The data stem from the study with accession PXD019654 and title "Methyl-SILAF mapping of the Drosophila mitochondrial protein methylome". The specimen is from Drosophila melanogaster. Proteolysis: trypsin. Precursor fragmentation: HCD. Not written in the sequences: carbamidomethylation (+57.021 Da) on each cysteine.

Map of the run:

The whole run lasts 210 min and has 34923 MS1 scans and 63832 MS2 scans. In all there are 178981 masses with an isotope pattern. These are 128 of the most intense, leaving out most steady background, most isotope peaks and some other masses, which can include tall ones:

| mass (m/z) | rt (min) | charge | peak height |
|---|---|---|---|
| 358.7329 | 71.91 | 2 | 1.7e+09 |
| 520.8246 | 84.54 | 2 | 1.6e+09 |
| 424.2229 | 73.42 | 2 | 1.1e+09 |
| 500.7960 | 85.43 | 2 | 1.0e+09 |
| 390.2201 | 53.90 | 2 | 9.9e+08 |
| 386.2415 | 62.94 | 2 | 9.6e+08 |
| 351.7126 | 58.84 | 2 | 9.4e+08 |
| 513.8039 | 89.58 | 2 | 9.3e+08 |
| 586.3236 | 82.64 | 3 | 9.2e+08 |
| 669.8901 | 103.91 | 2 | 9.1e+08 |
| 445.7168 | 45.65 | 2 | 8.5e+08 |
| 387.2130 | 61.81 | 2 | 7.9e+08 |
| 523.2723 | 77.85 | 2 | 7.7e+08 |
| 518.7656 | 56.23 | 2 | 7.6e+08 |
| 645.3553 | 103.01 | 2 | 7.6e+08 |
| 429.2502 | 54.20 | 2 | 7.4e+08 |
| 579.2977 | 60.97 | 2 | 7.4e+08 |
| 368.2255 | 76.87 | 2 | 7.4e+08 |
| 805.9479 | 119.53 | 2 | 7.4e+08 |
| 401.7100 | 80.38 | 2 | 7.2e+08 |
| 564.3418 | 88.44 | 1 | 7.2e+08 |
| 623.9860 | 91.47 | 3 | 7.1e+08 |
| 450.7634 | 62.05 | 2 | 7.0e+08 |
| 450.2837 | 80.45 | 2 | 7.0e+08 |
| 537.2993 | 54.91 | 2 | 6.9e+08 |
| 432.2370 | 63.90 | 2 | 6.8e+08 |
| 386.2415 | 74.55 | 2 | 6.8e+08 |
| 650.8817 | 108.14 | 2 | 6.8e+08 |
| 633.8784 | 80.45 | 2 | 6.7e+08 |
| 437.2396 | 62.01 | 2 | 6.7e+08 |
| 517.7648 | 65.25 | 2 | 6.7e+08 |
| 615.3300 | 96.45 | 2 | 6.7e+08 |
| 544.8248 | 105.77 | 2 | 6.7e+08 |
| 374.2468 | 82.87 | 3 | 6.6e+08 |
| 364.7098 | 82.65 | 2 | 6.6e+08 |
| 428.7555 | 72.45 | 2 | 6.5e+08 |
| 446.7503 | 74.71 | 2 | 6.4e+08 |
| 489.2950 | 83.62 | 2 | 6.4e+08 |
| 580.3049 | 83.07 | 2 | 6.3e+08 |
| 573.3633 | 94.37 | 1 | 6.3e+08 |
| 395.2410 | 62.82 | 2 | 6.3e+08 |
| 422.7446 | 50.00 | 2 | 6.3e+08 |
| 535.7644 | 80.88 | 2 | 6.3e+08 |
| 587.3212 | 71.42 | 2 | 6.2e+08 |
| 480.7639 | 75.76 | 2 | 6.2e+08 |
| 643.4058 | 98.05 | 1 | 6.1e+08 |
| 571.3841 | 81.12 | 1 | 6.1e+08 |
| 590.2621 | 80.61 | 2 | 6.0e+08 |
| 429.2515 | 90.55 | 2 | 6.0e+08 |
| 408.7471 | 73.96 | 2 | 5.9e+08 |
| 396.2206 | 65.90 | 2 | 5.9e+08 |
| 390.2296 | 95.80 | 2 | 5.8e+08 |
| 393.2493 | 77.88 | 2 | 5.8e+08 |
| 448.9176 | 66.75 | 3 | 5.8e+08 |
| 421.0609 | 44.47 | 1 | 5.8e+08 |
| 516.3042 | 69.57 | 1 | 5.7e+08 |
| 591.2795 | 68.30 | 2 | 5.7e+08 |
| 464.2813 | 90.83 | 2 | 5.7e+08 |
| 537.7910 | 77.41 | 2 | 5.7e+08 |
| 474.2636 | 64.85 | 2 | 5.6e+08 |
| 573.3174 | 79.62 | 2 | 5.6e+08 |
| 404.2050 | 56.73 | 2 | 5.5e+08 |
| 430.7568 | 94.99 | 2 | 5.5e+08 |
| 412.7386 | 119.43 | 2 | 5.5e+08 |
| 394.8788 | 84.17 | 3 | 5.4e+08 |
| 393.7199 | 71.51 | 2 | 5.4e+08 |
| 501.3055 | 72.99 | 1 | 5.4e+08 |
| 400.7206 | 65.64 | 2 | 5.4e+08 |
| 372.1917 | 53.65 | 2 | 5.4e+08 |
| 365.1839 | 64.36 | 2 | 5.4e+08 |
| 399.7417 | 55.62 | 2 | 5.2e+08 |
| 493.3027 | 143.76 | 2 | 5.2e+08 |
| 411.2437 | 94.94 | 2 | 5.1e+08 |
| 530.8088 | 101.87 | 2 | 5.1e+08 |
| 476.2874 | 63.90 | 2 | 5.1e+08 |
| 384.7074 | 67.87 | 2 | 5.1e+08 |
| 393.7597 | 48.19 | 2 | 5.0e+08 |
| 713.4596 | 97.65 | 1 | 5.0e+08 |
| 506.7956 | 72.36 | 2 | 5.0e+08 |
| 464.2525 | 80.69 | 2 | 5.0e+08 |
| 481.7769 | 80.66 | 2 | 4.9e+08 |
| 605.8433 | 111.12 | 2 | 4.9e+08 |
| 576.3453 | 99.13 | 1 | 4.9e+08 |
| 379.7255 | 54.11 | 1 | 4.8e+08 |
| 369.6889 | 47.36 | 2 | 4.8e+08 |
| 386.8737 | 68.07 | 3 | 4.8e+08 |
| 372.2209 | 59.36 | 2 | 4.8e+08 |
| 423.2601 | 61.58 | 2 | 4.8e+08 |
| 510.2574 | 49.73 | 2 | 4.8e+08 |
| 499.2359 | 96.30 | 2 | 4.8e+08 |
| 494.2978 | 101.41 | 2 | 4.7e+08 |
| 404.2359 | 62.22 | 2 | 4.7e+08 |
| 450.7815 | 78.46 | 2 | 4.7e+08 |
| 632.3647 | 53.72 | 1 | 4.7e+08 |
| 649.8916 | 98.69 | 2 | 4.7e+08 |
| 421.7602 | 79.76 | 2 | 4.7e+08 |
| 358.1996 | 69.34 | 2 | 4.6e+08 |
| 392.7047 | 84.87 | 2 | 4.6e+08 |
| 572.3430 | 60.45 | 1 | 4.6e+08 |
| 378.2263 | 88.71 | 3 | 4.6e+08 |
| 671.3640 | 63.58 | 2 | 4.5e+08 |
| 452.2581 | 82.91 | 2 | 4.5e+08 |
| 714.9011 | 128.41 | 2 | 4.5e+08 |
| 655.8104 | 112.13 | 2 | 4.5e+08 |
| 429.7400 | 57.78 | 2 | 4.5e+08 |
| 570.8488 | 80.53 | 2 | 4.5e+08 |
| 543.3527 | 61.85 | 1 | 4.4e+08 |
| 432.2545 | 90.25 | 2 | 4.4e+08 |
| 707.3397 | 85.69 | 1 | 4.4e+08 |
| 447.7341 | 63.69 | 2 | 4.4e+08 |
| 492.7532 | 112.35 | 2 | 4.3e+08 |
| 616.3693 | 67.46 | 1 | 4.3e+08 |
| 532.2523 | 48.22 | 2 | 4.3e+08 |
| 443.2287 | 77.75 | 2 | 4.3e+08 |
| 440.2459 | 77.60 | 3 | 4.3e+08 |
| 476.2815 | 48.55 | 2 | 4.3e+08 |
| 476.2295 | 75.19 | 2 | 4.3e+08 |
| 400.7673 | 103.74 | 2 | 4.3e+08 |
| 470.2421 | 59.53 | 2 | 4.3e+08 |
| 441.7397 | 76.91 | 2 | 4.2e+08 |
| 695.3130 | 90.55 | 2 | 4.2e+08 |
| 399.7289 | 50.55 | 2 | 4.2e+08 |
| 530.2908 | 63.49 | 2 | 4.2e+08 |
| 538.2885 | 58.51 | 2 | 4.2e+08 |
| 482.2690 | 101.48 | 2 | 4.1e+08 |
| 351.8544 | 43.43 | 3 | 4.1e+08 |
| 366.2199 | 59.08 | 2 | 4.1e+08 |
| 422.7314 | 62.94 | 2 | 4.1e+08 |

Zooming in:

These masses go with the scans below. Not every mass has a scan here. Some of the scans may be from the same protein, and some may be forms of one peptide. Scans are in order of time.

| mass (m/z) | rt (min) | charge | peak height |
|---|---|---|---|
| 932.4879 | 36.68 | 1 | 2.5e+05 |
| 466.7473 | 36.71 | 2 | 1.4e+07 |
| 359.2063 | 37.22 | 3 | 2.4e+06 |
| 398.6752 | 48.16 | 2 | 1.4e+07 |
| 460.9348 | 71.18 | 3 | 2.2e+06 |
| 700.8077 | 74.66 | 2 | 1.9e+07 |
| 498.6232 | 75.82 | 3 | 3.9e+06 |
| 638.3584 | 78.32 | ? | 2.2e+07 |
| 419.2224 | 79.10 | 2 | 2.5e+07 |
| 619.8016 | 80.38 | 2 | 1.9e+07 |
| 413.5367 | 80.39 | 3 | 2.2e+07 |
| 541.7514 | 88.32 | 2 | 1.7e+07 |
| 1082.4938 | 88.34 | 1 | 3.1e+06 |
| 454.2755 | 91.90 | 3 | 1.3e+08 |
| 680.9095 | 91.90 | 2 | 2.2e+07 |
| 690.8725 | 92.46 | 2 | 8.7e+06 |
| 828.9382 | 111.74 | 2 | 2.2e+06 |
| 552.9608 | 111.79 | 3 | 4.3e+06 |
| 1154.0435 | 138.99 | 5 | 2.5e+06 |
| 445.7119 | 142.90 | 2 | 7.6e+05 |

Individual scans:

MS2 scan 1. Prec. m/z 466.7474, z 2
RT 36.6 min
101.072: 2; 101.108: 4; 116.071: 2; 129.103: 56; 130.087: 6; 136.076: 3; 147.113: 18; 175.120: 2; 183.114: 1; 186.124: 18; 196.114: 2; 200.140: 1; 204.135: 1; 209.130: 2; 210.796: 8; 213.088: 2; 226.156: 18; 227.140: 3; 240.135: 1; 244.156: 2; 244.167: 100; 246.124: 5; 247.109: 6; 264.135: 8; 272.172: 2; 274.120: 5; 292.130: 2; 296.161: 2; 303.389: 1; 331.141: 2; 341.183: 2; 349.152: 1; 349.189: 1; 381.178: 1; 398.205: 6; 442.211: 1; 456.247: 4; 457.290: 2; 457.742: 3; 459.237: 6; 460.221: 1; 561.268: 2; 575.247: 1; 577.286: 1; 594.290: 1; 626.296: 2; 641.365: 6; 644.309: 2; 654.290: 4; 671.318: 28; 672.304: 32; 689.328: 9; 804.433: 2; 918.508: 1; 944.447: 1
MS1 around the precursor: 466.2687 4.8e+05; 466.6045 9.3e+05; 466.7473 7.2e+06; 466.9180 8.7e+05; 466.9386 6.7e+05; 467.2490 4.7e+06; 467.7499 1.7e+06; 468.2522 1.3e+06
Peptide matches:
* QYGKPDPK, 99%
From: NADH dehydrogenase [ubiquinone] 1 beta subcomplex subunit 9 (ND-B22, Q9VJZ4)
Marked peaks: 244.167 y2 | 129.103 y1-H2O | 672.304 b6-NH3 | 671.318 b6-H2O | 226.156 y2-H2O | 147.113 y1 | 186.124 int(GK) | 689.328 b6 | 264.135 a2 | 641.365 y6 | 398.205 int(GKPD) | 459.237 b4-H2O | 130.087 y1-NH3 | 274.120 b2-H2O | 101.108 imm K | 456.247 y4 | 136.076 imm Y | 227.140 y2-NH3 | 457.742 parent-H2O 2+ | 101.072 a1 | 213.088 int(PD) | 292.130 b2 | 804.433 y7 | 341.183 y3-H2O | 331.141 b3-H2O | 349.152 b3 | 460.221 b4-NH3 | 349.189 int(YGK)

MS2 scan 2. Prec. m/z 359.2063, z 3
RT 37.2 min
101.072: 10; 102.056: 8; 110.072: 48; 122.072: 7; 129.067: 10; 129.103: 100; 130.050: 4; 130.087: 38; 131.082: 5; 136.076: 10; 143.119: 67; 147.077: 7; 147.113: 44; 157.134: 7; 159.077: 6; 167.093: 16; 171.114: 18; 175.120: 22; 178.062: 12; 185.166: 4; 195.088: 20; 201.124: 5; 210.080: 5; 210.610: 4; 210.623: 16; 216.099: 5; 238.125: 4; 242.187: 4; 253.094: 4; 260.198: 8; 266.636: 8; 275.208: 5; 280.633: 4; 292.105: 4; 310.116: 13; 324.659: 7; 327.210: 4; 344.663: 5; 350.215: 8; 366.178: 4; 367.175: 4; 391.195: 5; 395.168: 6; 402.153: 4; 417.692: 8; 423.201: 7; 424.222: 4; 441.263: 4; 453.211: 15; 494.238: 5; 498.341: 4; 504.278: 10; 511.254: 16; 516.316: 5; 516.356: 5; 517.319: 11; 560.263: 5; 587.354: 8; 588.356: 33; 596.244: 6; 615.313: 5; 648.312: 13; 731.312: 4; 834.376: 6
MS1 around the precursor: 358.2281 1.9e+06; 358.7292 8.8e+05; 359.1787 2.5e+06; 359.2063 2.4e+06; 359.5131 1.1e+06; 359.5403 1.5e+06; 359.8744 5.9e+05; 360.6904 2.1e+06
Peptide matches:
* GHDLHQLKK, 75%
Marked peaks: 129.103 y1-H2O | 110.072 imm H | 147.113 y1 | 130.087 y1-NH3 | 195.088 b2 | 167.093 a2 | 310.116 b3 | 101.072 imm Q | 423.201 b4 | 344.663 b6 2+ | 560.263 b5 | 275.208 y2 | 494.238 int(DLHQ) | 516.356 y4 | 441.263 y7 2+ | 280.633 b5 2+ | 327.210 y5 2+ | 366.178 int(HDL) | 292.105 b3-H2O | 498.341 y4-H2O

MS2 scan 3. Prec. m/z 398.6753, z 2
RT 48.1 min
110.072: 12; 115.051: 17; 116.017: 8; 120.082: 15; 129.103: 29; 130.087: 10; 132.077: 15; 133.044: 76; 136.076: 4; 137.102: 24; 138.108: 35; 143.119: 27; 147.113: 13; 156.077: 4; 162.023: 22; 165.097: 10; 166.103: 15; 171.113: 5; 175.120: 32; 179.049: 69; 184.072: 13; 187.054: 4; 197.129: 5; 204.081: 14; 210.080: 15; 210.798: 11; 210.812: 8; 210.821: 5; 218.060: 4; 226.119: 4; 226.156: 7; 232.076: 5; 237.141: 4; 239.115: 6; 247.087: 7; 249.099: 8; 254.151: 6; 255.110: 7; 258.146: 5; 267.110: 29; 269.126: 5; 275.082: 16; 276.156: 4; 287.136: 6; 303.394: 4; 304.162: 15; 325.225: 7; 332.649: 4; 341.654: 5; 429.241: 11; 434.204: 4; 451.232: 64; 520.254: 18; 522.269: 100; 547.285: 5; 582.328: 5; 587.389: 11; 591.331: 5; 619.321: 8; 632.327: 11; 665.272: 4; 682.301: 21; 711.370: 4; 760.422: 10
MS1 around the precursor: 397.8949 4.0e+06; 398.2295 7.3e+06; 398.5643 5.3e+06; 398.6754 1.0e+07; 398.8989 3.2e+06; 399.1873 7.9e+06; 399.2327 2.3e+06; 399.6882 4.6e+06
Peptide matches:
* GGCAFER, 98%
From: NADH dehydrogenase [ubiquinone] 1 beta subcomplex subunit 9 (ND-B22, Q9VJZ4)
Marked peaks: 522.269 y4 | 133.044 imm C(cam) | 451.232 y3 | 175.120 y1 | 682.301 y5 | 115.051 b2 | 275.082 b3 | 120.082 imm F | 304.162 y2 | 247.087 a3 | 287.136 y2-NH3 | 341.654 y5 2+ | 665.272 y5-NH3 | 434.204 y3-NH3 | 332.649 y5-H2O 2+

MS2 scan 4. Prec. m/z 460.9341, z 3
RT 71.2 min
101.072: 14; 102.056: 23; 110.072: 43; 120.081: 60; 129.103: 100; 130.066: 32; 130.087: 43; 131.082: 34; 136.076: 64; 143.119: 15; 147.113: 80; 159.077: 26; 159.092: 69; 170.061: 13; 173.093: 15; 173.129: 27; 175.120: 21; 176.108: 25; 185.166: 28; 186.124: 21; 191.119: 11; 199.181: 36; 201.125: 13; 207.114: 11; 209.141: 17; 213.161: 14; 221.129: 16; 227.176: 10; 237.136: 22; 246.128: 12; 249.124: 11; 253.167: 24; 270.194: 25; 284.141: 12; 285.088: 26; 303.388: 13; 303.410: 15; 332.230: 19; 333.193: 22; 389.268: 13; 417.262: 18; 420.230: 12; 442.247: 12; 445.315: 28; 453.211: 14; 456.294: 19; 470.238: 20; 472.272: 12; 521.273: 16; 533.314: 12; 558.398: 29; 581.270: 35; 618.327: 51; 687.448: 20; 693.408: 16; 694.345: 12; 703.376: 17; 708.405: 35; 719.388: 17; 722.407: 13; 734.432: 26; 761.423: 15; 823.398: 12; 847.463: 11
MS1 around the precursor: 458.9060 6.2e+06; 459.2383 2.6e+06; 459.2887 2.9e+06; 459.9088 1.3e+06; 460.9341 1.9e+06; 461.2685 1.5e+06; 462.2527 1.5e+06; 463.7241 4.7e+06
Peptide matches: unidentified

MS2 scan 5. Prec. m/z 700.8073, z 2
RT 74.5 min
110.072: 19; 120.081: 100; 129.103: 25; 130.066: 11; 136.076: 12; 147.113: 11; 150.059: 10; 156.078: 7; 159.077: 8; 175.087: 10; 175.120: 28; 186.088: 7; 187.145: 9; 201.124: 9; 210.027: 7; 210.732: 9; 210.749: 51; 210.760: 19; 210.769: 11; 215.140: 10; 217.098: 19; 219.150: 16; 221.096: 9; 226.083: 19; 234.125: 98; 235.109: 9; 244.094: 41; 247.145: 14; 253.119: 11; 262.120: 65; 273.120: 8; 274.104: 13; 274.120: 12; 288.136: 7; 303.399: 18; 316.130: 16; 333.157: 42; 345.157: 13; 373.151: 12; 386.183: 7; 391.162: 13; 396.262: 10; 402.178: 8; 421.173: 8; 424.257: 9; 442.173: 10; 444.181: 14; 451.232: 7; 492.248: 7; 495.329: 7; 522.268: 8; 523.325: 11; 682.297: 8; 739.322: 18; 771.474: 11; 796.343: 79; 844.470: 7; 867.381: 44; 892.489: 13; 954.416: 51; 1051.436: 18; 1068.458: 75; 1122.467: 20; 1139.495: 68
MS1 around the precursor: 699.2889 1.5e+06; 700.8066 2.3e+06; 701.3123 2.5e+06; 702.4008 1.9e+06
Against scan 3, the neutral mass is about 604.26 Da heavier. The peaks in common include that scan's y1, y3, y4 and y5.
Peptide matches:
* NFANSAGGCAFER, 99%
From: NADH dehydrogenase [ubiquinone] 1 beta subcomplex subunit 9 (ND-B22, Q9VJZ4)
Marked peaks: 120.081 imm F | 234.125 a2 | 796.343 y7 | 1068.458 y10 | 1139.495 y11 | 262.120 b2 | 954.416 y9 | 867.381 y8 | 333.157 b3 | 175.120 y1 | 1122.467 y11-NH3 | 1051.436 y10-NH3 | 739.322 y6 | 316.130 b3-NH3 | 682.297 y5 | 159.077 int(SA) | 273.120 int(ANS) | 522.268 y4 | 451.232 y3 | 186.088 int(AN)

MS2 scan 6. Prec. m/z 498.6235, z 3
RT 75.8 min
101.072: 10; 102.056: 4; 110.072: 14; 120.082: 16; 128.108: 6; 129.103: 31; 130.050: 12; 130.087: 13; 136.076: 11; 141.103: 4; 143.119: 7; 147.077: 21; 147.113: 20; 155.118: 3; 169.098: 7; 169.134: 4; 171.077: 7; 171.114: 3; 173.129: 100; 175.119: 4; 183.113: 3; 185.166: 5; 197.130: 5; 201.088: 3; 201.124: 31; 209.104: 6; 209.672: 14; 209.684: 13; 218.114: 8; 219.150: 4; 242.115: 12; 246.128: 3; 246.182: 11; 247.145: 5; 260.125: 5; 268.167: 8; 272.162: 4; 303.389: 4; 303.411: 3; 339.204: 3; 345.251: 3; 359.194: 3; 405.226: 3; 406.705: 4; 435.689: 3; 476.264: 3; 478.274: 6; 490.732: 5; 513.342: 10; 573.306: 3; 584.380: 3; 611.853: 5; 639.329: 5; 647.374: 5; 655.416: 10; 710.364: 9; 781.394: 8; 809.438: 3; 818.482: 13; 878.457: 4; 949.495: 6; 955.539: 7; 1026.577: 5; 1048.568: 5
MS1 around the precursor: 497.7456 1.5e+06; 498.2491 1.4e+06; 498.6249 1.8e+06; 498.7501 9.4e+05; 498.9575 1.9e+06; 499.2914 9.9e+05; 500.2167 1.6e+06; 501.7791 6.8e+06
Peptide matches:
* TVAPVAHYAAPAVVK, 99%
From: RH13984p (Ccp84Ab, Q8SZL4)
Marked peaks: 173.129 y3 2+ | 129.103 y1-H2O | 201.124 b2 | 147.113 y1 | 110.072 imm H | 818.482 y8 | 130.087 y1-NH3 | 246.182 y2 | 136.076 imm Y | 513.342 y5 | 655.416 y7 | 268.167 int(VAP) | 169.098 int(AP) | 955.539 y9 | 143.119 int(VA-CO) | 478.274 y9 2+ | 209.104 int(AH) | 611.853 y12 2+ | 197.130 int(PV) | 639.329 int(PVAHYA) | 647.374 y13 2+ | 1026.577 y10 | 141.103 int(AP-CO) | 169.134 int(PV-CO) | 272.162 b3 | 405.226 int(PVAH) | 584.380 y6 | 339.204 int(APVA) | 171.114 int(VA) | 345.251 y3 | 183.113 b2-H2O

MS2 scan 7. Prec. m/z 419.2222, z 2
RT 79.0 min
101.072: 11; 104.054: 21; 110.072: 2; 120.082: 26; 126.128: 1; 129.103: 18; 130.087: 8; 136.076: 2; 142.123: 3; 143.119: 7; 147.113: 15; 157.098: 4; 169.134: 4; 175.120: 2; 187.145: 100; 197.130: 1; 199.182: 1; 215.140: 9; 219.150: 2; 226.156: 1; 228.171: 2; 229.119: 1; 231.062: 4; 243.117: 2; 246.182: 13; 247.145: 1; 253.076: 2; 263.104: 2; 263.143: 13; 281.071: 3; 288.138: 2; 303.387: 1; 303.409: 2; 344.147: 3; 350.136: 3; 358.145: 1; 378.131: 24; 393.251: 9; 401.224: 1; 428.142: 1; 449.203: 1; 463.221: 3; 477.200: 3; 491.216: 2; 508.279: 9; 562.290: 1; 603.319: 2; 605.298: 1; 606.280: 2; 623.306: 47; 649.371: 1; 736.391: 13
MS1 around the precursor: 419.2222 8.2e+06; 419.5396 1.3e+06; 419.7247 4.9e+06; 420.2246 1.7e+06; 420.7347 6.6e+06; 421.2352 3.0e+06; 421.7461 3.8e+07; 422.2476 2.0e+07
Peptide matches:
* TLDDFVK, 99%
From: Protein disulfide-isomerase (Pdi, P54399)
Marked peaks: 187.145 a2 | 623.306 y5 | 120.082 imm F | 378.131 int(DDF) | 129.103 y1-H2O | 147.113 y1 | 736.391 y6 | 246.182 y2 | 393.251 y3 | 508.279 y4 | 215.140 b2 | 130.087 y1-NH3 | 231.062 int(DD) | 344.147 int(LDD) | 477.200 int(DDFV) | 263.104 int(DF) | 219.150 int(FV-CO) | 228.171 y2-H2O | 491.216 int(LDDF) | 606.280 y5-NH3 | 197.130 b2-H2O | 229.119 int(LD) | 247.145 int(FV) | 605.298 y5-H2O

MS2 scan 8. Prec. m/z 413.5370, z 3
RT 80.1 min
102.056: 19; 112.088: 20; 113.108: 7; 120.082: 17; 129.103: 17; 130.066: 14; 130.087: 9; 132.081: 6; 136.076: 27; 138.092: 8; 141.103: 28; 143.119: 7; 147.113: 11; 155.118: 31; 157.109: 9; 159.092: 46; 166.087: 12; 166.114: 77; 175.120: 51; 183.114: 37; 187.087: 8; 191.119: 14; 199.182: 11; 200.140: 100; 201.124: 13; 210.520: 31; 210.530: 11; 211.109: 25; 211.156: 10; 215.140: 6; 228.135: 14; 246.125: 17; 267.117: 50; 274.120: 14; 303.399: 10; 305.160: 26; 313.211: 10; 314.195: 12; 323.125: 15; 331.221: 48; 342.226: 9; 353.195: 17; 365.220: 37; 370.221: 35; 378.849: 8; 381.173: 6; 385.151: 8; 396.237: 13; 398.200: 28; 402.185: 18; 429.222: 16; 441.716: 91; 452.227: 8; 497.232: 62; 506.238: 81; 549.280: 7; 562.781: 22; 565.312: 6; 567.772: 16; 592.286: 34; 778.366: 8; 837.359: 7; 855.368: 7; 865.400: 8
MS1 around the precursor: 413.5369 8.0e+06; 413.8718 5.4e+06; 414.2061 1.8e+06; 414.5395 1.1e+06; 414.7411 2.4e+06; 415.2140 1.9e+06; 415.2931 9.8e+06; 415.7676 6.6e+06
Peptide matches:
* NLESWYDRR, 99%
From: NADH dehydrogenase [ubiquinone] 1 beta subcomplex subunit 9 (ND-B22, Q9VJZ4)
Marked peaks: 200.140 a2 | 441.716 y6 2+ | 506.238 y7 2+ | 166.114 y2 2+ | 497.232 y7-H2O 2+ | 175.120 y1 | 331.221 y2 | 159.092 imm W | 592.286 y4-NH3 | 398.200 y5 2+ | 136.076 imm Y | 305.160 y4 2+ | 211.109 b2-NH3 | 562.781 y8 2+ | 112.088 imm R-NH3 | 102.056 imm E | 246.125 int(SW-CO) | 429.222 y3-NH3 | 274.120 int(SW) | 228.135 b2 | 314.195 y2-NH3 | 313.211 y2-H2O | 157.109 y1-H2O | 865.400 y6-NH3 | 778.366 y5-NH3

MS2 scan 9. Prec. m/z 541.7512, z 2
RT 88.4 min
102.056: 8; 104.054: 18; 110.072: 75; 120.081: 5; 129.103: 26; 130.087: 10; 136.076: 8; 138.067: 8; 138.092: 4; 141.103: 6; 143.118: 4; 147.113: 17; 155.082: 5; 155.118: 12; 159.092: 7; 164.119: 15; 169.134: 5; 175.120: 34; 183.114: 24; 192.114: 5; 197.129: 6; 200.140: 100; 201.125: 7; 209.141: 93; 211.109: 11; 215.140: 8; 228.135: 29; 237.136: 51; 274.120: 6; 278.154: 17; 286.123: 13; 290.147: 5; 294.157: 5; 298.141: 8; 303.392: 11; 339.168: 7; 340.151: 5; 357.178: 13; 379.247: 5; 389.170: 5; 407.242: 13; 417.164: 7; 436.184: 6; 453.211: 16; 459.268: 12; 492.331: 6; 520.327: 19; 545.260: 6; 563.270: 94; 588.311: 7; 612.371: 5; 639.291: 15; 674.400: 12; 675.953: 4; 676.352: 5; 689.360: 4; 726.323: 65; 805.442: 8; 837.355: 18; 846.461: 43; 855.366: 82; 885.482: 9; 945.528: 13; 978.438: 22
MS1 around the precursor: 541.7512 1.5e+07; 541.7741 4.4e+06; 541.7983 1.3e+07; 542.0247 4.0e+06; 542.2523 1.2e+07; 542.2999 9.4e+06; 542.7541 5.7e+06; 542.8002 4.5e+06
Peptide matches:
* NLESWYDR, 99%
From: NADH dehydrogenase [ubiquinone] 1 beta subcomplex subunit 9 (ND-B22, Q9VJZ4)
Marked peaks: 200.140 a2 | 855.366 y6 | 726.323 y5 | 175.120 y1 | 228.135 b2 | 837.355 y6-H2O | 453.211 y3 | 639.291 y4 | 357.178 b3 | 211.109 b2-NH3 | 102.056 imm E | 136.076 imm Y | 159.092 imm W | 339.168 b3-H2O | 436.184 y3-NH3 | 340.151 b3-NH3 | 290.147 y2
Apparently also in the isolation window: HVGLIPGMMK, charge 2, m/z 541.80; its peaks: 147.113 y1 | 237.136 b2 | 278.154 y2 | 294.157 b3 | 407.242 b4 | 520.327 b5 | 563.270 y5 | 674.400 b7 | 676.352 y6 | 805.442 b8 | 846.461 y8 | 945.528 y9

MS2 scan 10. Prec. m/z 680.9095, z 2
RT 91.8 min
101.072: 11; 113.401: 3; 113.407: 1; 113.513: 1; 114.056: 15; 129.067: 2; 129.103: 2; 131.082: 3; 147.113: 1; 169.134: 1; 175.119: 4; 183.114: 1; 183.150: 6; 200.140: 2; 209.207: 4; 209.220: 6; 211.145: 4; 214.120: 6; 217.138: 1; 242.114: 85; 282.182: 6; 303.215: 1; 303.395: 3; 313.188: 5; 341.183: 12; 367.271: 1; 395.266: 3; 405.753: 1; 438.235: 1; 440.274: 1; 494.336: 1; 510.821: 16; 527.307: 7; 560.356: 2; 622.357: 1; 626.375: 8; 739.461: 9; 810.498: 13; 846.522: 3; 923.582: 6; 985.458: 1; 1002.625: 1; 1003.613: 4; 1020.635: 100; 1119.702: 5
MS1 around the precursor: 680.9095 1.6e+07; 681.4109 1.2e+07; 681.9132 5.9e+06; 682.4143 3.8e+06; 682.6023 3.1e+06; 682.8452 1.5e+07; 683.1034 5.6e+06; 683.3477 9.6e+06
Peptide matches:
* [Acetyl]-AQVPLAIVSHKR, 99%
From: NADH dehydrogenase [ubiquinone] 1 beta subcomplex subunit 9 (ND-B22, Q9VJZ4)
Marked peaks: 1020.635 y9 | 242.114 b2 | 510.821 y9 2+ | 114.056 b1 | 810.498 y7 | 341.183 b3 | 101.072 imm Q | 739.461 y6 | 626.375 y5 | 527.307 y4 | 214.120 a2 | 282.182 int(PLA) | 183.150 int(PL-CO) | 923.582 y8 | 313.188 a3 | 1119.702 y10 | 211.145 int(PL) | 175.119 y1 | 1003.613 y9-NH3 | 395.266 int(PLAI) | 560.356 y10 2+ | 405.753 y7 2+ | 1002.625 y9-H2O | 440.274 y3 | 303.215 y2 | 622.357 b6 | 438.235 b4 | 494.336 int(PLAIV)

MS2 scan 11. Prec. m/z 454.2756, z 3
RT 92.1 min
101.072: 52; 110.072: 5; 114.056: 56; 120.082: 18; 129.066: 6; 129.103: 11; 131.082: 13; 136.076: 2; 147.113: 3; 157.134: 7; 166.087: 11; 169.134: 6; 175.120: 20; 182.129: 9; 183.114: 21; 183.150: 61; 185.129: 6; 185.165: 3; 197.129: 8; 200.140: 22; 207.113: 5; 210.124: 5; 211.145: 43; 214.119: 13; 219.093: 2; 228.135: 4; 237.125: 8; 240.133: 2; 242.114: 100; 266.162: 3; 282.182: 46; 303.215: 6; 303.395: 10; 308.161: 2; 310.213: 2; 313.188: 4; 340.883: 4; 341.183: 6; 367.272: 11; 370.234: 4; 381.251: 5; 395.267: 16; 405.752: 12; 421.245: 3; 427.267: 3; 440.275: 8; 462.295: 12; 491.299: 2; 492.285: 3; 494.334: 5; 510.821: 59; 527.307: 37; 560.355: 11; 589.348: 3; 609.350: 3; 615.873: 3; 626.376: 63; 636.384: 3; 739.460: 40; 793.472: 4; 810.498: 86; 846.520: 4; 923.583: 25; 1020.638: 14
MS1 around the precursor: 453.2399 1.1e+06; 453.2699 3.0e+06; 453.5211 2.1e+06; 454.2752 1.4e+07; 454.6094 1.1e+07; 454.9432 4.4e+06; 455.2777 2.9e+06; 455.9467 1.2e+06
Same neutral mass as scan 10, at another charge and at about the same time. Shared peaks include that scan's y5, y6, y7, y7 2+, y8, y9, y9 2+ and y10 2+.
Peptide matches:
* [Acetyl]-AQVPLAIVSHKR, 99%
From: NADH dehydrogenase [ubiquinone] 1 beta subcomplex subunit 9 (ND-B22, Q9VJZ4)
Marked peaks: 242.114 b2 | 810.498 y7 | 626.376 y5 | 183.150 int(PL-CO) | 510.821 y9 2+ | 114.056 b1 | 101.072 imm Q | 282.182 int(PLA) | 211.145 int(PL) | 739.460 y6 | 527.307 y4 | 923.583 y8 | 200.140 int(QV-CO) | 175.120 y1 | 395.267 int(PLAI) | 1020.638 y9 | 214.119 a2 | 405.752 y7 2+ | 462.295 y8 2+ | 560.355 y10 2+ | 197.129 int(VP) | 440.275 y3 | 157.134 int(LA-CO) | 341.183 b3 | 169.134 int(VP-CO) | 185.129 int(LA) | 303.215 y2 | 381.251 int(VPLA) | 110.072 imm H | 494.334 int(PLAIV) | 370.234 y6 2+ | 228.135 int(QV) | 793.472 y7-NH3 | 313.188 a3 | 340.883 y9 3+ | 615.873 y11-NH3 2+ | 266.162 int(HK) | 609.350 y5-NH3 | 310.213 int(VPL)

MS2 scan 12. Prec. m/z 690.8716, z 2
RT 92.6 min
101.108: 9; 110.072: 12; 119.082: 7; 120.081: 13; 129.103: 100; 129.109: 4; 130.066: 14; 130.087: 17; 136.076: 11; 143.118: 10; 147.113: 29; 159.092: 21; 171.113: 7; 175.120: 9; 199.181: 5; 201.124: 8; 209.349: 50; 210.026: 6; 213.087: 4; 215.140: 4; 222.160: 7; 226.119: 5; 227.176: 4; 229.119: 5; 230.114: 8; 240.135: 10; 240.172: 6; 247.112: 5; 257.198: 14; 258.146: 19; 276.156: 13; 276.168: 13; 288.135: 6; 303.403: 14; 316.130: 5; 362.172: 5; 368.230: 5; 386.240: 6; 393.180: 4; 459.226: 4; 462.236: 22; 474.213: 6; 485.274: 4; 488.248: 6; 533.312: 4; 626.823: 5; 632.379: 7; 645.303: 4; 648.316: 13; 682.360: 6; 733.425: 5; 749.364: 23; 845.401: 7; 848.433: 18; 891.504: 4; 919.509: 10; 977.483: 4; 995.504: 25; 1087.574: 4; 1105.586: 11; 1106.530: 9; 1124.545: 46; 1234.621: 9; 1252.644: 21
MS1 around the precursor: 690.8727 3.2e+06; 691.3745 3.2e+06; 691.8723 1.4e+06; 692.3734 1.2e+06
Peptide matches:
* KKEFVTWWEK, 99%
From: NADH dehydrogenase [ubiquinone] 1 beta subcomplex subunit 9 (ND-B22, Q9VJZ4)
Marked peaks: 129.103 y1-H2O | 1124.545 y8 | 147.113 y1 | 995.504 y7 | 749.364 y5 | 462.236 y3 | 1252.644 y9 | 159.092 imm W | 258.146 y2-H2O | 848.433 y6 | 130.087 y1-NH3 | 257.198 b2 | 648.316 y4 | 276.156 y2 | 120.081 imm F | 1105.586 b8 | 919.509 b7 | 101.108 a1 | 1106.530 y8-H2O | 1234.621 b9 | 201.124 int(VT) | 632.379 b5 | 240.172 b2-NH3 | 288.135 int(TW) | 386.240 b3 | 474.213 int(TWW) | 682.360 parent-NH3 2+ | 626.823 y9 2+ | 368.230 b3-H2O | 733.425 b6 | 316.130 int(WE) | 533.312 b4 | 1087.574 b8-H2O | 977.483 y7-H2O

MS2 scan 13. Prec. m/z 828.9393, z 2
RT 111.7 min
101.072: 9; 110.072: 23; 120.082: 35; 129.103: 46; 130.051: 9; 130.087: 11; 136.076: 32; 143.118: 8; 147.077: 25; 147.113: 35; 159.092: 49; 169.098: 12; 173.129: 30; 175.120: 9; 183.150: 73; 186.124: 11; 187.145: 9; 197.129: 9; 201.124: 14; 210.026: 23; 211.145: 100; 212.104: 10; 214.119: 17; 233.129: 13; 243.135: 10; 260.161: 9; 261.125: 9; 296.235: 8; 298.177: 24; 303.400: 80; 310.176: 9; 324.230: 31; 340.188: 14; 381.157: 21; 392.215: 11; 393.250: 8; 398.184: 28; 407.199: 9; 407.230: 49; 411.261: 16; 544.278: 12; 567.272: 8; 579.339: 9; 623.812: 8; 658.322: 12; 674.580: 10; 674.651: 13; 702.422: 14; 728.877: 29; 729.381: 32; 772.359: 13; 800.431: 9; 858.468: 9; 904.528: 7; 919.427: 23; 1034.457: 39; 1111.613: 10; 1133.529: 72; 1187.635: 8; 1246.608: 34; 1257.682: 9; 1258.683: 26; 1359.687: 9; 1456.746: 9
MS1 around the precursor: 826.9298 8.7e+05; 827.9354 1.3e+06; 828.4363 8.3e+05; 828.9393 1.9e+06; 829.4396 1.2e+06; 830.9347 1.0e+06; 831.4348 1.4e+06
Peptide matches:
* SLPLIVDFNHESASK, 99%
From: Protein disulfide-isomerase (Pdi, P54399)
Marked peaks: 1133.529 y10 | 129.103 y1-H2O | 1034.457 y9 | 120.082 imm F | 147.113 y1 | 1246.608 y11 | 729.381 y13 2+ M+1 | 324.230 int(LPL) | 173.129 a2 | 728.877 y13 2+ | 298.177 b3 | 919.427 y8 | 110.072 imm H | 411.261 b4 | 201.124 b2 | 772.359 y7 | 658.322 y6 | 392.215 y4 | 130.087 y1-NH3 | 1359.687 y12 | 1456.746 y13 | 393.250 b4-H2O | 567.272 y10 2+ | 623.812 y11 2+

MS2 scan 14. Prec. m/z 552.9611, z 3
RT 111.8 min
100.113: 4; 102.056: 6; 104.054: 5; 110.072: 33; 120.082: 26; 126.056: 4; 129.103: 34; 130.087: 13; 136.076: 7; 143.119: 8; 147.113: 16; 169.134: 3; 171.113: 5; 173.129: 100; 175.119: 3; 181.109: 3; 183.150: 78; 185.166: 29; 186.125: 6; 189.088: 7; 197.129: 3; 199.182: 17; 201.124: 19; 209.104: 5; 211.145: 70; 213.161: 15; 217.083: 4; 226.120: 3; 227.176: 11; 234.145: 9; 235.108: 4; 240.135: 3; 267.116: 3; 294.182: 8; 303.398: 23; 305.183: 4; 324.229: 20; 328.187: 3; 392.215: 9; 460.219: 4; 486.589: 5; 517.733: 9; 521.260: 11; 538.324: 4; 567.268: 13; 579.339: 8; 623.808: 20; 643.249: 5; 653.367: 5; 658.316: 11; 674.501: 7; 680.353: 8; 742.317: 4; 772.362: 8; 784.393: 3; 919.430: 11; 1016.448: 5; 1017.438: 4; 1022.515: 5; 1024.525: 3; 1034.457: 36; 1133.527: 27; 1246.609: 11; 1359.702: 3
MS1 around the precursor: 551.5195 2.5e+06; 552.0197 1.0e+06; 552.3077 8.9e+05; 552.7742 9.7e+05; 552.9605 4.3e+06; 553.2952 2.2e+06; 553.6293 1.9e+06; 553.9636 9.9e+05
The same neutral mass as scan 13, in a different charge state and at about the same time. Recurring here: that scan's y7, y8, y9, y10, y10 2+, y11, y11 2+ and y12.
Peptide matches:
* SLPLIVDFNHESASK, 99%
From: Protein disulfide-isomerase (Pdi, P54399)
Marked peaks: 173.129 a2 | 183.150 int(LP-CO) | 211.145 int(LP) | 1034.457 y9 | 129.103 y1-H2O | 110.072 imm H | 185.166 int(IV-CO) | 1133.527 y10 | 120.082 imm F | 324.229 int(LPL) | 623.808 y11 2+ | 201.124 b2 | 199.182 int(LI-CO) | 147.113 y1 | 213.161 int(IV) | 567.268 y10 2+ | 130.087 y1-NH3 | 1246.609 y11 | 919.430 y8 | 521.260 y5 | 658.316 y6 | 227.176 int(LI) | 234.145 y2 | 392.215 y4 | 517.733 y9 2+ | 772.362 y7 | 680.353 y12 2+ | 189.088 int(ES-CO) | 102.056 imm E | 1016.448 y9-H2O | 305.183 y3 | 538.324 int(PLIVD) | 217.083 int(ES) | 1017.438 y9-NH3 | 460.219 y8 2+ | 1359.702 y12 | 328.187 int(IVD)

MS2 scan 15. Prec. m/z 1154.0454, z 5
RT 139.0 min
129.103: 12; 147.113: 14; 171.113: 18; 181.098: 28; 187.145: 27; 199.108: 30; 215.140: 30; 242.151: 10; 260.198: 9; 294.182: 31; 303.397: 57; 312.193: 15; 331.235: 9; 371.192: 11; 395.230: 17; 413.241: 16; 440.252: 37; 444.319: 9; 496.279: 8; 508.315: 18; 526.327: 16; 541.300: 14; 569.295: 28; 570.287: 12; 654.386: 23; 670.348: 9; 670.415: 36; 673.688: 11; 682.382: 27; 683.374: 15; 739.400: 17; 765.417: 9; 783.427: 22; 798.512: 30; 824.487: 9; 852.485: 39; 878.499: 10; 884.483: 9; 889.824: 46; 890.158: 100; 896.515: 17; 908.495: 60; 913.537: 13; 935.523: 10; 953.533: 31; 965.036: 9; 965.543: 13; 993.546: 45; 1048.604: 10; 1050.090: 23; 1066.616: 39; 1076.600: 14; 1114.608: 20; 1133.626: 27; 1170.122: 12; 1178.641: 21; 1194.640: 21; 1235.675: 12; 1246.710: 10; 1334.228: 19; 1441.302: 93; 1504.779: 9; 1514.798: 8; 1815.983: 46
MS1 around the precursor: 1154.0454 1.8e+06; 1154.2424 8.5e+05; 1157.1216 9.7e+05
Peptide matches: no peptide assigned

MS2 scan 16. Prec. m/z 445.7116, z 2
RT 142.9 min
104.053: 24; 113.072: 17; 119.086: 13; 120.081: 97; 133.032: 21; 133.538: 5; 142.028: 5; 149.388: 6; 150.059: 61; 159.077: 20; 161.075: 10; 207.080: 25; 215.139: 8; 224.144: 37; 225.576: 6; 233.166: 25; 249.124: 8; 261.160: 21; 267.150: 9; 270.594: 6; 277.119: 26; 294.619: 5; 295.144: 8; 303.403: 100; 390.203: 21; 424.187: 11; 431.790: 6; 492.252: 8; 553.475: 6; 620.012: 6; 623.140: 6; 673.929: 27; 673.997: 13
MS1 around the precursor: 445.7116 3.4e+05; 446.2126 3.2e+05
Peptide matches:
* IFEFFGM, 90%
From: Protein disulfide-isomerase (Pdi, P54399)
Marked peaks: 120.081 imm F | 150.059 y1 | 277.119 int(FE) | 207.080 y2 | 233.166 a2 | 104.053 imm M | 261.160 b2 | 390.203 b3 | 424.187 int(FEF) | 267.150 int(FF-CO) | 249.124 int(FE-CO) | 295.144 int(FF)

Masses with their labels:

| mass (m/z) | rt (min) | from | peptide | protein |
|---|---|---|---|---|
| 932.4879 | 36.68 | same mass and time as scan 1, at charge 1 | QYGKPDPK | ND-B22 |
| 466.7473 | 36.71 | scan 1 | QYGKPDPK | ND-B22 |
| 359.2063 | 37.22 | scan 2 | GHDLHQLKK (uncertain) | - |
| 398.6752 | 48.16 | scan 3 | GGCAFER | ND-B22 |
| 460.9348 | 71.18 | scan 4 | unknown | - |
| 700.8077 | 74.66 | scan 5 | NFANSAGGCAFER | ND-B22 |
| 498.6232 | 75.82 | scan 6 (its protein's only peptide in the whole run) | TVAPVAHYAAPAVVK | Ccp84Ab (rests on one peptide) |
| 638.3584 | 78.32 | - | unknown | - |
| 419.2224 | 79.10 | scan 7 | TLDDFVK | Pdi |
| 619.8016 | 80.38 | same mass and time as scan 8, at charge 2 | NLESWYDRR | ND-B22 |
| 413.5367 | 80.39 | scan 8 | NLESWYDRR | ND-B22 |
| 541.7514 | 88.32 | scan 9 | NLESWYDR | ND-B22 |
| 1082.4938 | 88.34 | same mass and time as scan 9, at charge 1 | NLESWYDR | ND-B22 |
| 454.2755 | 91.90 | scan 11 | [Acetyl]-AQVPLAIVSHKR | ND-B22 |
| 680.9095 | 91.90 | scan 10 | [Acetyl]-AQVPLAIVSHKR | ND-B22 |
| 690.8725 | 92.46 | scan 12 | KKEFVTWWEK | ND-B22 |
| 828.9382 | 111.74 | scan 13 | SLPLIVDFNHESASK | Pdi |
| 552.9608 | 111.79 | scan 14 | SLPLIVDFNHESASK | Pdi |
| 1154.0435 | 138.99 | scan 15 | unknown | - |
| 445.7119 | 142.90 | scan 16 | IFEFFGM | Pdi |

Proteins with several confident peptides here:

- Scans 1, 3, 5, 8, 9, 10, 11 and 12: 7 peptides of NADH dehydrogenase [ubiquinone] 1 beta subcomplex subunit 9 (ND-B22, Q9VJZ4). These scans cover residues 2-13, 25-33, 79-91 and 122-139 of its 144 residues.
- Scans 7, 13, 14 and 16: 3 peptides of Protein disulfide-isomerase (Pdi, P54399). These scans cover residues 233-247, 301-307 and 461-467 of its 496 residues.